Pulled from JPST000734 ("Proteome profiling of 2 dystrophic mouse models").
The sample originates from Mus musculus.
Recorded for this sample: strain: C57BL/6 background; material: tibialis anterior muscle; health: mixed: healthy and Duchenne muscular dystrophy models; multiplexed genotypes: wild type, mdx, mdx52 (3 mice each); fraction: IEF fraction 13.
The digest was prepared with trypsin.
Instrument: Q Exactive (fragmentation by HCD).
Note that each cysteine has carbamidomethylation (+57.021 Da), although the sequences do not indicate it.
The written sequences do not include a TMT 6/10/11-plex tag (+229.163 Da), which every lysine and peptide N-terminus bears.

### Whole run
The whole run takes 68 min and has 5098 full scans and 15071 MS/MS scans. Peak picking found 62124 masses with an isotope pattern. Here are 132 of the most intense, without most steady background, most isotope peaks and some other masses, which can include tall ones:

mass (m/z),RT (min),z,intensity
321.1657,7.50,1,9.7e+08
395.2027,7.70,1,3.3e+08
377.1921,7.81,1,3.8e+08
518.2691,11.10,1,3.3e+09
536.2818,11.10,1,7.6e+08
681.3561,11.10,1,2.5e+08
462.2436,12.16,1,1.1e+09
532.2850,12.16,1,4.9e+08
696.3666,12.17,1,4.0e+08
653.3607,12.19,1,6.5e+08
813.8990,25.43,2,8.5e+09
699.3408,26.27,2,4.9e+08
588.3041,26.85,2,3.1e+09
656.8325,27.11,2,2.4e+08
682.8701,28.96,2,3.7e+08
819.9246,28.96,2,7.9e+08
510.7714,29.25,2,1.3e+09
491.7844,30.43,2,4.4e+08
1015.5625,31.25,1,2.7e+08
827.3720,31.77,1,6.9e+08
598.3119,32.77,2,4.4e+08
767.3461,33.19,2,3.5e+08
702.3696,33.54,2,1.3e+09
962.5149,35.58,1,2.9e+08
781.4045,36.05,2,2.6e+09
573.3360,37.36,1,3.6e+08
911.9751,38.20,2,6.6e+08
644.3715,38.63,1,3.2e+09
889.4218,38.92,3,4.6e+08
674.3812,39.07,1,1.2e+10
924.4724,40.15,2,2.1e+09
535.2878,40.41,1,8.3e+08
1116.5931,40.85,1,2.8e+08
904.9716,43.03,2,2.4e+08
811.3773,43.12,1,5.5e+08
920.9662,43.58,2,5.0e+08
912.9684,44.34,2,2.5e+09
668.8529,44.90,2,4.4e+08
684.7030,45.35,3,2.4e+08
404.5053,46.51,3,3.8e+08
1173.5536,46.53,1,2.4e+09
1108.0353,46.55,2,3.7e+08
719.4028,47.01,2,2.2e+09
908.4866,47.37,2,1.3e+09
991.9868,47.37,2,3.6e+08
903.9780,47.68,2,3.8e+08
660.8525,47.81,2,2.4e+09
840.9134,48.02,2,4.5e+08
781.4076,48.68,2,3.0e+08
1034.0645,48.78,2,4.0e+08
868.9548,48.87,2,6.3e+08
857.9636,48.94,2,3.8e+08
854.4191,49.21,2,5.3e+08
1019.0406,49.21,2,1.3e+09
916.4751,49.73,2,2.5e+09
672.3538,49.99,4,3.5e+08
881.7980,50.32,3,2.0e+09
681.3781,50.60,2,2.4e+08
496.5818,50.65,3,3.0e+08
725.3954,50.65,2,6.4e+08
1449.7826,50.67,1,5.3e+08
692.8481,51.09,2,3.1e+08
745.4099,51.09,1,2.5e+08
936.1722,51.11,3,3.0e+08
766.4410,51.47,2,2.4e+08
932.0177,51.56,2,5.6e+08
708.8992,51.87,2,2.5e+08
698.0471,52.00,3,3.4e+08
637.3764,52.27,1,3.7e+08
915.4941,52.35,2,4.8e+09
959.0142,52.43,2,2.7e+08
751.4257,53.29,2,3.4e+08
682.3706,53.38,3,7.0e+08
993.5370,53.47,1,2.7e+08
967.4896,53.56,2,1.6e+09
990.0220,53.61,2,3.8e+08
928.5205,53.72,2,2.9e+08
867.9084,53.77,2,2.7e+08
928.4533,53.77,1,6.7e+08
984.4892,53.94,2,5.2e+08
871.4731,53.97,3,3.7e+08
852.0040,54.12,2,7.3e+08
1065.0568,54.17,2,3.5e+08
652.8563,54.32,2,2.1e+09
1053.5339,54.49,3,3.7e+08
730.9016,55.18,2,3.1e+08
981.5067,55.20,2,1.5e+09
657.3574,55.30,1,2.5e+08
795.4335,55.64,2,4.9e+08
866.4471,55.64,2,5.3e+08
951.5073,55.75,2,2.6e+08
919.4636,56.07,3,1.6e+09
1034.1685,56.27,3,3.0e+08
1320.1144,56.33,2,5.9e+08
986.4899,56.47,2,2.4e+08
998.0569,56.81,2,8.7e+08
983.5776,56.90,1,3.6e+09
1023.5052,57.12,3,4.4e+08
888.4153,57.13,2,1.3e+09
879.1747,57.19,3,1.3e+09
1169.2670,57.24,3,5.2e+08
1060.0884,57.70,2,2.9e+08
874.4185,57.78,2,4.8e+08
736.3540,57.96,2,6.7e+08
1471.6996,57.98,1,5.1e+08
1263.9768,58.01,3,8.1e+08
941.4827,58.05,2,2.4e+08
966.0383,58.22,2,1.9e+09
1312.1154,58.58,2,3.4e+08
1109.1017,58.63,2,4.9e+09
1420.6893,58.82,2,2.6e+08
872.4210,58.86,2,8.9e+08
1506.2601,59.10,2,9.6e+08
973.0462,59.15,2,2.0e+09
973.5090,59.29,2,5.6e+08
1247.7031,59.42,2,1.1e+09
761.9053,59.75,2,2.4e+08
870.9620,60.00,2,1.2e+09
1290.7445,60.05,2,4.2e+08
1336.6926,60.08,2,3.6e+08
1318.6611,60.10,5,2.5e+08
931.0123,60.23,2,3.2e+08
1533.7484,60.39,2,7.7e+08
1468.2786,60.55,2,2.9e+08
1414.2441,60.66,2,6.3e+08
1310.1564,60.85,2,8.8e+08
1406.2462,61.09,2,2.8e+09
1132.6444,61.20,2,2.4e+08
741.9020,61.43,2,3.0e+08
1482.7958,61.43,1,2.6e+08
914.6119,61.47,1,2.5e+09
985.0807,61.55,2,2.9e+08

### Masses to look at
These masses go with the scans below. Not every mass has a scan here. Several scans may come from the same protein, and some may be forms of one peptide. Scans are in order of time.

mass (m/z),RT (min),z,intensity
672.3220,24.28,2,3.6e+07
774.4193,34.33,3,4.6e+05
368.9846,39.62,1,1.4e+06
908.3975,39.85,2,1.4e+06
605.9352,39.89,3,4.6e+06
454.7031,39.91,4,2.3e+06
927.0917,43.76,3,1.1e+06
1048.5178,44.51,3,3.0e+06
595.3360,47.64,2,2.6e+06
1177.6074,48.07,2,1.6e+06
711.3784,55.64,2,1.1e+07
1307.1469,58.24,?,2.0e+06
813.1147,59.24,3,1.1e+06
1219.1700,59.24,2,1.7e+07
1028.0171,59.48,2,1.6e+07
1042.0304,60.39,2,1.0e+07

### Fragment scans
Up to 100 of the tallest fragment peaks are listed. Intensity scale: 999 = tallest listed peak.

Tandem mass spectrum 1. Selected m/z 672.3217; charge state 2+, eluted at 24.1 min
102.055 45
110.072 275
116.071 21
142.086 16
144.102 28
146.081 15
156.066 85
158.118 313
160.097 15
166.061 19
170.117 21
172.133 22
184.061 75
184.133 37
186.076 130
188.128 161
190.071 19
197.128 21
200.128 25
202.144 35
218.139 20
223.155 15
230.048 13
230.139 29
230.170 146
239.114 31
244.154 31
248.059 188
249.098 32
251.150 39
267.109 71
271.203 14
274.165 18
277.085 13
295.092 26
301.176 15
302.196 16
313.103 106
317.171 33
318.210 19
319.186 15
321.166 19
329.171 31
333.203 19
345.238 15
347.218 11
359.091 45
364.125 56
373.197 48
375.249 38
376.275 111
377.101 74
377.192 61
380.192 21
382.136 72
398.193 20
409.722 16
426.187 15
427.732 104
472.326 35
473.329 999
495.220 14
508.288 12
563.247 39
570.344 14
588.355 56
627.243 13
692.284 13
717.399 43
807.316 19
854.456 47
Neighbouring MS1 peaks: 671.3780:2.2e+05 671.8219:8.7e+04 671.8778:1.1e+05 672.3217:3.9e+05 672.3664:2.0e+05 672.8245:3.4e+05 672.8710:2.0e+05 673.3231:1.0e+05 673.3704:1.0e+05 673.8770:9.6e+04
Shortlist: no confident match

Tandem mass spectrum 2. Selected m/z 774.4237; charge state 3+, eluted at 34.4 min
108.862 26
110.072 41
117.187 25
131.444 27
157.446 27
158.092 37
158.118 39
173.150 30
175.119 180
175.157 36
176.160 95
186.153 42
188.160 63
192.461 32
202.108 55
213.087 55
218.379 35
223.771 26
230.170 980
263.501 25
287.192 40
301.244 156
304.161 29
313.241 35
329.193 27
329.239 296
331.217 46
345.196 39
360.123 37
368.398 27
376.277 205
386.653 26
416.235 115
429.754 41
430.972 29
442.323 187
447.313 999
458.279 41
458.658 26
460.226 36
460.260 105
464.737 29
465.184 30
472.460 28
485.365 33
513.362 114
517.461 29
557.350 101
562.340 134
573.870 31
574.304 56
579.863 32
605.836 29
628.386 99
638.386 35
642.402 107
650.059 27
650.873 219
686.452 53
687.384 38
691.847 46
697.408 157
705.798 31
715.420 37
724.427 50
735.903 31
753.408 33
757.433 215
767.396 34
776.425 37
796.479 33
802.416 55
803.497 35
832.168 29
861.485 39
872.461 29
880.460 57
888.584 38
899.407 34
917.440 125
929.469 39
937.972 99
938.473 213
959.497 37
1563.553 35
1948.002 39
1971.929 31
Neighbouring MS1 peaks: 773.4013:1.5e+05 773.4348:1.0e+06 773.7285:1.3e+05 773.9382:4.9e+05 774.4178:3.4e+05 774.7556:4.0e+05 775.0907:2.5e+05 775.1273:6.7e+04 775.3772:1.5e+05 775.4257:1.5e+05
Shortlist: {"TENLDDEEKLNN[Deamidated]AK": "99%"}
Protein: Plastin-2 (Lcp1, Q61233)
Peaks accounted for: [(230.170, "intact tag"), (331.217, "b1"), (376.277, "y1"), (447.313, "y2"), (460.260, "b2"), (562.340, "y3"), (573.870, "y6++"), (574.304, "b3"), (638.386, "y7++"), (687.384, "b4"), (802.416, "b5"), (880.460, "b11++"), (917.440, "b6"), (937.972, "b12++"), (938.473, "b12++ isotope")]

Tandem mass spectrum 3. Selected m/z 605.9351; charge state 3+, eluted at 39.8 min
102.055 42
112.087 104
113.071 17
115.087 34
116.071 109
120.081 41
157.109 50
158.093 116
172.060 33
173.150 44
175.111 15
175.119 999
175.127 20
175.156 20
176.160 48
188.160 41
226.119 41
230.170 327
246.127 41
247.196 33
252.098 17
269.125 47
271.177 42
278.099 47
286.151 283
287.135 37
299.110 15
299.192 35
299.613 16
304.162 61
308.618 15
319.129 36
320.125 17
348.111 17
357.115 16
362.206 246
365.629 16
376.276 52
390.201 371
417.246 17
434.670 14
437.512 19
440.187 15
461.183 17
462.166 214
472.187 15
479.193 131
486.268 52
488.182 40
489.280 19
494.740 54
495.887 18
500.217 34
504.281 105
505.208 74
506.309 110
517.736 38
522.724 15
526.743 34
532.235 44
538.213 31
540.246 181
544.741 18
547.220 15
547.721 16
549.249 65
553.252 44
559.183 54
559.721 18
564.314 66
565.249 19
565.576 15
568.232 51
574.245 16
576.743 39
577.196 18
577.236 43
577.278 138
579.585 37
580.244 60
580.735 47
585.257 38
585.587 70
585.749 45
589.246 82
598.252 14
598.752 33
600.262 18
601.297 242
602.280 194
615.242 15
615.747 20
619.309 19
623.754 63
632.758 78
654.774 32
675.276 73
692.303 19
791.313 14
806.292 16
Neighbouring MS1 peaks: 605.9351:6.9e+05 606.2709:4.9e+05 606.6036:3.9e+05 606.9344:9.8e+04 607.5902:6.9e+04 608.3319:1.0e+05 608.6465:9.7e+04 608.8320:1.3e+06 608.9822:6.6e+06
Shortlist: {"CPDNTLGVDCIER + a calcium ion in place of two protons (+37.947 Da) (site open)": "90%"}
Protein: Nidogen-1 (Nid1, P10493)
Peaks accounted for: [(102.055, "imm. E"), (112.087, "imm. R-NH3"), (157.109, "y1-H2O"), (158.093, "y1-NH3"), (175.119, "y1"), (230.170, "intact tag"), (286.151, "y2-H2O"), (287.135, "y2-NH3"), (304.162, "y2"), (357.115, "y5-NH3++"), (362.206, "a1"), (365.629, "y5++"), (390.201, "b1"), (417.246, "y3"), (434.670, "y7-H2O++"), (500.217, "y8++"), (577.278, "y4"), (598.752, "y10-H2O++"), (600.262, "parent-NH3+++"), (602.280, "b3")]

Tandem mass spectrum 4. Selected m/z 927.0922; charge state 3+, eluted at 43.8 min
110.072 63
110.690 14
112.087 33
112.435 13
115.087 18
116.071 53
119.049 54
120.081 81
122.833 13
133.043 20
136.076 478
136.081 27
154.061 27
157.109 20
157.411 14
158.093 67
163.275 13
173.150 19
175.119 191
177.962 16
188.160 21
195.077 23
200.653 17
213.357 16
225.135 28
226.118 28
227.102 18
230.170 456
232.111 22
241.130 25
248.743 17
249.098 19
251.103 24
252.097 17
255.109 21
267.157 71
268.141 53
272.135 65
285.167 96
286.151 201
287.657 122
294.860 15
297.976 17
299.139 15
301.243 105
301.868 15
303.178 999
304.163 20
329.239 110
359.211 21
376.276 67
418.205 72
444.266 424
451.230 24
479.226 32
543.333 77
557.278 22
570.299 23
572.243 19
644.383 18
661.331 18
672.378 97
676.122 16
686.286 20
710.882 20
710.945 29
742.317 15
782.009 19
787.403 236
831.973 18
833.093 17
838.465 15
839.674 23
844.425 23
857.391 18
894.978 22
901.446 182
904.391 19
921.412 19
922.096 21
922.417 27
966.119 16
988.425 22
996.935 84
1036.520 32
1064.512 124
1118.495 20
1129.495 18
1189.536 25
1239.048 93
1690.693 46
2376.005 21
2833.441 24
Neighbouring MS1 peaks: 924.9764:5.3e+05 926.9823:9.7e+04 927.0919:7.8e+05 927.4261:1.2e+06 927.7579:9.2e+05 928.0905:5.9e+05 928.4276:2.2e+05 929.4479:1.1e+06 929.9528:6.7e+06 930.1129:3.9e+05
Shortlist: {"VDVEDGGYYSCVAFNGQDRDQR": "99%"}
Protein: Papilin (Papln, Q9EPX2)
Peaks accounted for: [(112.087, "imm. R-NH3"), (120.081, "imm. F"), (133.043, "imm. C(cam)"), (136.076, "imm. Y"), (157.109, "y1-H2O"), (158.093, "y1-NH3"), (175.119, "y1"), (230.170, "intact tag"), (251.103, "int YS"), (272.135, "int DR"), (285.167, "y2-H2O"), (286.151, "y2-NH3"), (287.657, "y4++"), (301.243, "a1"), (303.178, "y2"), (329.239, "b1"), (418.205, "y3"), (444.266, "b2"), (543.333, "b3"), (557.278, "y4-NH3"), (644.383, "a4"), (672.378, "b4"), (787.403, "b5"), (844.425, "b6"), (857.391, "y7-NH3"), (901.446, "b7"), (921.412, "parent-NH3+++"), (988.425, "y17-NH3++"), (996.935, "y17++"), (1036.520, "a8"), (1064.512, "b8"), (1118.495, "y9-NH3"), (1189.536, "y10-NH3"), (1239.048, "b20++")]

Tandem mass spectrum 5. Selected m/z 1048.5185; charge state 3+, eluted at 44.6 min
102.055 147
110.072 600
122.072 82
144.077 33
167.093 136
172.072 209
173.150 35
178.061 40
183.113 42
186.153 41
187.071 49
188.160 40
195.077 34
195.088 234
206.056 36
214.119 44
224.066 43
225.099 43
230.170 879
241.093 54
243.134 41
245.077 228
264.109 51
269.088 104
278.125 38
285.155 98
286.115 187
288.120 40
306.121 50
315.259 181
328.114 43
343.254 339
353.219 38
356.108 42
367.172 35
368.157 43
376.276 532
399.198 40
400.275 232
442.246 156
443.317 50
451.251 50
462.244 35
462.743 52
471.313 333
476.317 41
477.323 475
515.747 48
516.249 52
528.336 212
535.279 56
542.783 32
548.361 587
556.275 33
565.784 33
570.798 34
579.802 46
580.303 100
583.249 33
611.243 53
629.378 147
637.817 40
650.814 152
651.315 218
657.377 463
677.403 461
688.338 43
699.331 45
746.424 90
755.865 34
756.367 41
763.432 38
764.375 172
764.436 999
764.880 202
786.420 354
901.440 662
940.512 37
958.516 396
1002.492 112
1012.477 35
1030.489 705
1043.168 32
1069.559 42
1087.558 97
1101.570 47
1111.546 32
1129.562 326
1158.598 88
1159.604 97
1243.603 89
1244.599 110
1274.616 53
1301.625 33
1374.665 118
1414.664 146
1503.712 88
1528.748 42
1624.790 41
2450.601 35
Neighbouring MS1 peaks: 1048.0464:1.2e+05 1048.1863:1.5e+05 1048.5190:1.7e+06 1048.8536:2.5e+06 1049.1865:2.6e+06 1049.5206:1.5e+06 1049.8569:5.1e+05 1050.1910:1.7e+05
Shortlist: {"LGAGEEDEVNGNLLETDAEGHSEATK": "99%"}
Protein: Dystonin (Dst, Q91ZU6)
Peaks accounted for: [(102.055, "imm. E"), (110.072, "imm. H"), (144.077, "int NG-CO"), (167.093, "int GH-CO"), (172.072, "int NG"), (187.071, "int GE"), (195.088, "int GH"), (214.119, "int VN"), (225.099, "int HS"), (230.170, "intact tag"), (243.134, "int LE"), (245.077, "int ED"), (285.155, "int GNL"), (286.115, "int NGN"), (288.120, "int TDA"), (315.259, "a1"), (343.254, "b1"), (376.276, "y1"), (399.198, "int NGNL"), (400.275, "b2"), (442.246, "y6-H2O++"), (443.317, "a3"), (451.251, "y6++"), (471.313, "b3"), (477.323, "y2"), (528.336, "b4"), (535.279, "y8-H2O++"), (548.361, "y3"), (570.798, "y9-H2O++"), (579.802, "y9++"), (629.378, "a5"), (657.377, "b5"), (677.403, "y4"), (746.424, "y5-H2O"), (764.436, "y5"), (786.420, "b6"), (901.440, "b7"), (940.512, "y7-H2O"), (958.516, "y7"), (1002.492, "a8"), (1012.477, "b8-H2O"), (1030.489, "b8"), (1087.558, "y8"), (1101.570, "a9"), (1111.546, "b9-H2O"), (1129.562, "b9"), (1158.598, "y9"), (1159.604, "y9 isotope"), (1243.603, "b10"), (1244.599, "b10 isotope"), (1374.665, "y11"), (1414.664, "b12"), (1503.712, "y12")]

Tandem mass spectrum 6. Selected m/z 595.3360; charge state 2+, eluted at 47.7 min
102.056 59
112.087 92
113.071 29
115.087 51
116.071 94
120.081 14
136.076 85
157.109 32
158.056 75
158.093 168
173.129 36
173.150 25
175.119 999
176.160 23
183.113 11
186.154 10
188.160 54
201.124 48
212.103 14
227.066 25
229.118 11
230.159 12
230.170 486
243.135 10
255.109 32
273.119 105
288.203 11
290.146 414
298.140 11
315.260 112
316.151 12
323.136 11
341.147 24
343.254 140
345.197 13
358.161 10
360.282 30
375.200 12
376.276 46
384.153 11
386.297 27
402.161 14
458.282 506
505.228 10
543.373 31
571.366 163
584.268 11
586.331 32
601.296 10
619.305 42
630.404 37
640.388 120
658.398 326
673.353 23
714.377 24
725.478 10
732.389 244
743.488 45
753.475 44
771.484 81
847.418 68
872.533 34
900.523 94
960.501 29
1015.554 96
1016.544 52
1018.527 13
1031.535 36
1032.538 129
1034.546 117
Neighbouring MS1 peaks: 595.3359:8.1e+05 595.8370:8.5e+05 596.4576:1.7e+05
Shortlist: {"LDLSLEDR": "99%"}
Protein: DNA repair protein XRCC1 (Xrcc1, Q60596)
Peaks accounted for: [(102.056, "imm. E"), (112.087, "imm. R-NH3"), (157.109, "y1-H2O"), (158.093, "y1-NH3"), (173.129, "int LS-CO"), (175.119, "y1"), (183.113, "int LS-H2O"), (201.124, "int LS"), (229.118, "int DL"), (230.170, "intact tag"), (243.135, "int LE"), (273.119, "y2-NH3"), (290.146, "y2"), (298.140, "int DLS-H2O"), (315.260, "a1"), (316.151, "int DLS"), (343.254, "b1"), (358.161, "int LED"), (402.161, "y3-NH3"), (458.282, "b2"), (543.373, "a3"), (571.366, "b3"), (586.331, "parent-H2O++"), (601.296, "y5-H2O"), (619.305, "y5"), (630.404, "a4"), (640.388, "b4-H2O"), (658.398, "b4"), (714.377, "y6-H2O"), (732.389, "y6"), (743.488, "a5"), (753.475, "b5-H2O"), (771.484, "b5"), (847.418, "y7"), (872.533, "a6"), (900.523, "b6"), (1015.554, "b7")]

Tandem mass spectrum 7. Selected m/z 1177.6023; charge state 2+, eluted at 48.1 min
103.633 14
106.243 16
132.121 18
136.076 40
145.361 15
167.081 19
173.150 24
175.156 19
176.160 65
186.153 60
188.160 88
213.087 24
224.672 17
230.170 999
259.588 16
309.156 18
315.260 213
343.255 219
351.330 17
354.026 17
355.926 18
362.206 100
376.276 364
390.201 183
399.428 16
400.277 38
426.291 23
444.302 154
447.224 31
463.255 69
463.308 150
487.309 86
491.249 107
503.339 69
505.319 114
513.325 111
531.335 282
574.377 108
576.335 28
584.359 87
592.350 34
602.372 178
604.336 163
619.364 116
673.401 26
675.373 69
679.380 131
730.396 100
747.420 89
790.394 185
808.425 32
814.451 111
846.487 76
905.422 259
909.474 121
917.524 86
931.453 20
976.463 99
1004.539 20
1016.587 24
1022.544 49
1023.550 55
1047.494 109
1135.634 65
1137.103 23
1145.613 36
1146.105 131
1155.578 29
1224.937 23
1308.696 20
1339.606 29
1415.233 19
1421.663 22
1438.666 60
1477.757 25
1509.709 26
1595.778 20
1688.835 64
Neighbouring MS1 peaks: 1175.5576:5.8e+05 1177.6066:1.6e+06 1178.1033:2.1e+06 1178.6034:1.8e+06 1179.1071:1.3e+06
Shortlist: {"ITSAPDM[Oxidation]EEILTESESK": "99%"}
Protein: Translin-associated protein X (Tsnax, Q9QZE7)
Peaks accounted for: [(230.170, "intact tag"), (315.260, "a1"), (343.255, "b1"), (376.276, "y1"), (426.291, "b2-H2O"), (444.302, "b2"), (463.308, "y2"), (503.339, "a3"), (513.325, "b3-H2O"), (531.335, "b3"), (574.377, "a4"), (584.359, "b4-H2O"), (592.350, "y3"), (602.372, "b4"), (679.380, "y4"), (808.425, "y5"), (814.451, "b6"), (909.474, "y6"), (1004.539, "y7-H2O"), (1135.634, "y8"), (1145.613, "parent-CH4SO++"), (1155.578, "b9-CH4SO"), (1688.835, "y13-CH4SO")]

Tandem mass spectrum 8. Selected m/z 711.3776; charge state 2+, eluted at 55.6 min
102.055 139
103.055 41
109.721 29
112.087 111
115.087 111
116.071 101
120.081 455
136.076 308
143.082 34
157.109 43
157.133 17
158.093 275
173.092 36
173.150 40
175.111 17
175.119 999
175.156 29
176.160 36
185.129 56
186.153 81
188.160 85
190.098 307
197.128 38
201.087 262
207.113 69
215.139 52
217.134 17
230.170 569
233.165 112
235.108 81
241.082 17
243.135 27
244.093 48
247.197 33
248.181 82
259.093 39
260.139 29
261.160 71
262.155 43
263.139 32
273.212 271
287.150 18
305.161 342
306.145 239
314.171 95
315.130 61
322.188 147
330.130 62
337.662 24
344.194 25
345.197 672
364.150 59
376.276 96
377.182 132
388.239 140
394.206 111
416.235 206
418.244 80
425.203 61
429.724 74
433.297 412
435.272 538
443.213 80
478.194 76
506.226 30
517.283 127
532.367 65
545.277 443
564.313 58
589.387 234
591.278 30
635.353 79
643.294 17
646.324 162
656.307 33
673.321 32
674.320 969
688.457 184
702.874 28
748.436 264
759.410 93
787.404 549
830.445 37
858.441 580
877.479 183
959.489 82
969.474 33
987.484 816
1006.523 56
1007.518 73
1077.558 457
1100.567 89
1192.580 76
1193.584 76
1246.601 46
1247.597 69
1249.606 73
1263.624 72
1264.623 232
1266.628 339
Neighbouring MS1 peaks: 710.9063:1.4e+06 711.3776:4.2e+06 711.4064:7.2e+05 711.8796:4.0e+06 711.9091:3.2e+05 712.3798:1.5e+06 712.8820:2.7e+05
Shortlist: {"DAEELAEIFR": "99%"}
Protein: Troponin C, skeletal muscle (Tnnc2, P20801)
Peaks accounted for: [(102.055, "imm. E"), (112.087, "imm. R-NH3"), (120.081, "imm. F"), (157.109, "y1-H2O"), (157.133, "int LA-CO"), (158.093, "y1-NH3"), (173.092, "int AE-CO"), (175.119, "y1"), (185.129, "int LA"), (201.087, "int AE"), (215.139, "int EL-CO"), (230.170, "intact tag"), (233.165, "int IF-CO"), (241.082, "int EE-H2O"), (243.135, "int EL"), (259.093, "int EE"), (261.160, "int IF"), (305.161, "y2-NH3"), (314.171, "int ELA"), (322.188, "y2"), (330.130, "int AEE"), (345.197, "b1"), (388.239, "a2"), (416.235, "b2"), (418.244, "y3-NH3"), (435.272, "y3"), (443.213, "int AEEL"), (517.283, "a3"), (545.277, "b3"), (564.313, "y4"), (635.353, "y5"), (646.324, "a4"), (656.307, "b4-H2O"), (674.320, "b4"), (748.436, "y6"), (759.410, "a5"), (787.404, "b5"), (830.445, "a6"), (858.441, "b6"), (877.479, "y7"), (959.489, "a7"), (969.474, "b7-H2O"), (987.484, "b7"), (1006.523, "y8"), (1077.558, "y9"), (1100.567, "b8")]

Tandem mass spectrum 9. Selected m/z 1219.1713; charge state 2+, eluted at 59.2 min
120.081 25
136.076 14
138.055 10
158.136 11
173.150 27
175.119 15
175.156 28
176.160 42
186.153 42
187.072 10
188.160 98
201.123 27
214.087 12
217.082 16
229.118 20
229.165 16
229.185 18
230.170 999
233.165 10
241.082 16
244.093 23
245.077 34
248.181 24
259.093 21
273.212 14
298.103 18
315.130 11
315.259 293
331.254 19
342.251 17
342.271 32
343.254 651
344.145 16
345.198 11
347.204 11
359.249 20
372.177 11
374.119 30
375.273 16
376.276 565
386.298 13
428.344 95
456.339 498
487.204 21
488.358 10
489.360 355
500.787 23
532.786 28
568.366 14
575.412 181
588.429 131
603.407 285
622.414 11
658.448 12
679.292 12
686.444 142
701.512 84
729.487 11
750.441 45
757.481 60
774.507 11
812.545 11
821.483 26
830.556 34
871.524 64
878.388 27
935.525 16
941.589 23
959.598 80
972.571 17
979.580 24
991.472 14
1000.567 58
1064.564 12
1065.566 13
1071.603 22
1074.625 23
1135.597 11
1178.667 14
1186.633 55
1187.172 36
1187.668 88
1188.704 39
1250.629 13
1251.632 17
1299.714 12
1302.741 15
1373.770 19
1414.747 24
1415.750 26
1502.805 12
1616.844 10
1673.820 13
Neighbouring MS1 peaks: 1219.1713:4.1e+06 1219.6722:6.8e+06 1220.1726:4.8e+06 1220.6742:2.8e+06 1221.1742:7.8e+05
Shortlist: {"LLFM[Oxidation]ANEADLDEELVIK": "99%"}
Protein: Translation initiation factor eIF2B subunit gamma (Eif2b3, B1AUN2)
Peaks accounted for: [(120.081, "imm. F"), (187.072, "int AD"), (201.123, "int DL-CO"), (217.082, "int DE-CO"), (229.118, "int DL"), (230.170, "intact tag"), (241.082, "int EE-H2O"), (244.093, "int NE"), (245.077, "int DE"), (259.093, "int EE"), (315.130, "int ANE"), (315.259, "a1"), (343.254, "b1"), (344.145, "int DLD"), (359.249, "y1-NH3"), (372.177, "int EEL"), (374.119, "int DEE"), (376.276, "y1"), (428.344, "a2"), (456.339, "b2"), (487.204, "int LDEE"), (489.360, "y2"), (575.412, "a3"), (588.429, "y3"), (603.407, "b3"), (686.444, "b4-CH4SO"), (701.512, "y4"), (750.441, "b4"), (757.481, "b5-CH4SO"), (812.545, "y5-H2O"), (821.483, "b5"), (830.556, "y5"), (871.524, "b6-CH4SO"), (935.525, "b6"), (941.589, "y6-H2O"), (959.598, "y6"), (1000.567, "b7-CH4SO"), (1064.564, "b7"), (1065.566, "b7 isotope"), (1071.603, "b8-CH4SO"), (1074.625, "y7"), (1135.597, "b8"), (1186.633, "b9-CH4SO"), (1187.172, "parent-CH4SO++"), (1187.668, "parent-CH4SO++ isotope"), (1250.629, "b9"), (1251.632, "b9 isotope"), (1299.714, "b10-CH4SO"), (1302.741, "y9"), (1373.770, "y10"), (1414.747, "b11-CH4SO"), (1415.750, "b11-CH4SO isotope"), (1502.805, "y11")]

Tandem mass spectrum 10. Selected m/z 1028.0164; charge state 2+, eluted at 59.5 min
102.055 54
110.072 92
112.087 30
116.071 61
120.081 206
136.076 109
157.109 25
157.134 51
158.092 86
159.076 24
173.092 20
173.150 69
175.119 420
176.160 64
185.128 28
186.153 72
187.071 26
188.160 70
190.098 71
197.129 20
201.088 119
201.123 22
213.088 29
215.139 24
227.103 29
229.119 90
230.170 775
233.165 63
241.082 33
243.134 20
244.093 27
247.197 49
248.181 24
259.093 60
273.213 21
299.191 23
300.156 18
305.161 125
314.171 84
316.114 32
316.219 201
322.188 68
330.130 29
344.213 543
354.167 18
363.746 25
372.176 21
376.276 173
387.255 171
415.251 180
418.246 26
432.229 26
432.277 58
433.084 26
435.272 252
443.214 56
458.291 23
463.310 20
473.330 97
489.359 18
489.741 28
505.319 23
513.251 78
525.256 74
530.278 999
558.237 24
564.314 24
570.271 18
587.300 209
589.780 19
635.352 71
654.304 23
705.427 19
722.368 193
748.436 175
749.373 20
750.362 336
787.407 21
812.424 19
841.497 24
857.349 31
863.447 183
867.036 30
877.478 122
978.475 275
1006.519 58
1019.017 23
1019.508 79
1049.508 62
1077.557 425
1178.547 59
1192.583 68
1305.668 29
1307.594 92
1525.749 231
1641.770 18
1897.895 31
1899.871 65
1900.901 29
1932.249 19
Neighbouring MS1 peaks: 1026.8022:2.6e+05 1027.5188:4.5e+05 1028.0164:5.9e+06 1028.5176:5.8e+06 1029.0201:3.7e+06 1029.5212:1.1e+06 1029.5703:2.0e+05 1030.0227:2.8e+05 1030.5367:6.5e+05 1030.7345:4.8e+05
Compared with scan 8, this peptide measures about 633.28 Da heavier. The peaks in common include that scan's y2, y3, y4, y5, y6, y7, y8 and y9. Shifted by that mass: scan 8's b1 to 978.475 (b7 here), b2 to 1049.508 (b8 here), b3 to 1178.547 (b9 here), b4 to 1307.594 (b10 here).
Shortlist: {"NADGYIDAEELAEIFR": "99%"}
Protein: Troponin C, skeletal muscle (Tnnc2, P20801)
Peaks accounted for: [(102.055, "imm. E"), (112.087, "imm. R-NH3"), (120.081, "imm. F"), (136.076, "imm. Y"), (157.109, "y1-H2O"), (157.134, "int LA-CO"), (158.092, "y1-NH3"), (159.076, "int AD-CO"), (173.092, "int AE-CO"), (175.119, "y1"), (185.128, "int LA"), (187.071, "int AD"), (201.088, "int AE"), (201.123, "int ID-CO"), (215.139, "int EL-CO"), (229.119, "int ID"), (230.170, "intact tag"), (241.082, "int EE-H2O"), (243.134, "int EL"), (244.093, "int ADG"), (259.093, "int EE"), (300.156, "int IDA"), (305.161, "y2-NH3"), (314.171, "int ELA"), (316.114, "int DAE"), (316.219, "a1"), (322.188, "y2"), (330.130, "int AEE"), (344.213, "b1"), (354.167, "int EEL-H2O"), (372.176, "int EEL"), (387.255, "a2"), (415.251, "b2"), (418.246, "y3-NH3"), (435.272, "y3"), (443.214, "int AEEL"), (513.251, "b3-NH3"), (530.278, "b3"), (564.314, "y4"), (570.271, "b4-NH3"), (587.300, "b4"), (635.352, "y5"), (722.368, "a5"), (748.436, "y6"), (750.362, "b5"), (863.447, "b6"), (877.478, "y7"), (978.475, "b7"), (1006.519, "y8"), (1019.017, "parent-H2O++"), (1019.508, "parent-NH3++"), (1049.508, "b8"), (1077.557, "y9"), (1178.547, "b9"), (1192.583, "y10"), (1305.668, "y11"), (1307.594, "b10"), (1525.749, "y13")]

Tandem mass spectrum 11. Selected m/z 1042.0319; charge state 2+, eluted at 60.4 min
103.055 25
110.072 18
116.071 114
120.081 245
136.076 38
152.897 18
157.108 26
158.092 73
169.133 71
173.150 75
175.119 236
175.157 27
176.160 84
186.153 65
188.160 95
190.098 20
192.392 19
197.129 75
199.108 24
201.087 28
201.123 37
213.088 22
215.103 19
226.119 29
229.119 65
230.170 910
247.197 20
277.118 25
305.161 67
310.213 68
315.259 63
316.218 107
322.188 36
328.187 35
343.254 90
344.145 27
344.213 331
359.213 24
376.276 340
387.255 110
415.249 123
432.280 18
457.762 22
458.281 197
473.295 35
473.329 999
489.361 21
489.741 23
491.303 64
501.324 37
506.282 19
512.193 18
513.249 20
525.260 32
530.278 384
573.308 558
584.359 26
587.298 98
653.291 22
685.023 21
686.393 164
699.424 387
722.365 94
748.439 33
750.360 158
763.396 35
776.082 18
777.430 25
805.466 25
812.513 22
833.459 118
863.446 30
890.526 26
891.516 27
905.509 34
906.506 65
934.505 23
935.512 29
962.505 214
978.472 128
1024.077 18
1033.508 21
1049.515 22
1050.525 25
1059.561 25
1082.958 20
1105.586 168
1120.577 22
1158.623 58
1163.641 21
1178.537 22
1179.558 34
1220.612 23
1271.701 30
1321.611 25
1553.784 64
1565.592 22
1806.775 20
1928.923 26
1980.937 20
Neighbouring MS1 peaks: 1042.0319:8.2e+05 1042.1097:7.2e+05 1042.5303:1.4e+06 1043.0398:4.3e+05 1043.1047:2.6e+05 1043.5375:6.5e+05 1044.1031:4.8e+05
Compared with scan 10, this peptide measures about 28.03 Da heavier. Recurring here: scan 10's b3, b4, b5, b6, b7, b8, y1 and y2. Shifted by that mass: that scan's y7 to 905.509, y9 to 1105.586, y10 to 1220.612, y13 to 1553.784.
Shortlist: {"NADGYIDAEE[Methyl]LAE[Methyl]IFR": "90%"}
Protein: Troponin C, skeletal muscle (Tnnc2, P20801)
Peaks accounted for: [(120.081, "imm. F"), (136.076, "imm. Y"), (157.108, "y1-H2O"), (158.092, "y1-NH3"), (175.119, "y1"), (230.170, "intact tag"), (305.161, "y2-NH3"), (316.218, "a1"), (322.188, "y2"), (328.187, "int E[Methyl]LA"), (344.145, "int AEE[Methyl]"), (344.213, "b1"), (387.255, "a2"), (415.249, "b2"), (513.249, "b3-NH3"), (530.278, "b3"), (587.298, "b4"), (722.365, "a5"), (750.360, "b5"), (863.446, "b6"), (905.509, "y7"), (978.472, "b7"), (1033.508, "parent-NH3++"), (1049.515, "b8"), (1050.525, "b8 isotope"), (1105.586, "y9"), (1220.612, "y10"), (1321.611, "b10"), (1553.784, "y13")]

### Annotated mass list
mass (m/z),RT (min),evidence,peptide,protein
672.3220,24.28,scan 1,unassigned,-
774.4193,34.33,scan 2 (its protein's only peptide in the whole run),TENLDDEEKLNN[Deamidated]AK,Lcp1 (rests on one peptide)
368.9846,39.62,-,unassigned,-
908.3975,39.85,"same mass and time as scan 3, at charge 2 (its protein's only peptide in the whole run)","CPDNTLGVDCIER and a calcium ion in place of two protons (+37.947 Da), position not fixed by the fragments",Nid1 (rests on one peptide)
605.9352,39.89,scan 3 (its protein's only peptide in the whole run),"CPDNTLGVDCIER, carrying a calcium ion in place of two protons (+37.947 Da) at an undetermined site",Nid1 (rests on one peptide)
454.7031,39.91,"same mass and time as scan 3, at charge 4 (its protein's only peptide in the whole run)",CPDNTLGVDCIER with a calcium ion in place of two protons (+37.947 Da); the site is not settled,Nid1 (rests on one peptide)
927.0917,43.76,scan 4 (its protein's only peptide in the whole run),VDVEDGGYYSCVAFNGQDRDQR,Papln (rests on one peptide)
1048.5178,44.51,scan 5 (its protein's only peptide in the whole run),LGAGEEDEVNGNLLETDAEGHSEATK,Dst (rests on one peptide)
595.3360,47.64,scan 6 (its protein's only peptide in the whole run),LDLSLEDR,Xrcc1 (rests on one peptide)
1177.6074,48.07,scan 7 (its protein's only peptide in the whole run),ITSAPDM[Oxidation]EEILTESESK,Tsnax (rests on one peptide)
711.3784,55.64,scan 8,DAEELAEIFR,Tnnc2
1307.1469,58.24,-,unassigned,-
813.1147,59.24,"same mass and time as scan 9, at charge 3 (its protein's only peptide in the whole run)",LLFM[Oxidation]ANEADLDEELVIK,Eif2b3 (rests on one peptide)
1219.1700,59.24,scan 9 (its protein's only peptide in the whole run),LLFM[Oxidation]ANEADLDEELVIK,Eif2b3 (rests on one peptide)
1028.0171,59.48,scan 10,NADGYIDAEELAEIFR,Tnnc2
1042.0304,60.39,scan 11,NADGYIDAEE[Methyl]LAE[Methyl]IFR,Tnnc2

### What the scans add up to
- Scans 8, 10 and 11: 2 peptides of Troponin C, skeletal muscle (Tnnc2, P20801). These scans cover residues 106-121 of its 160 residues.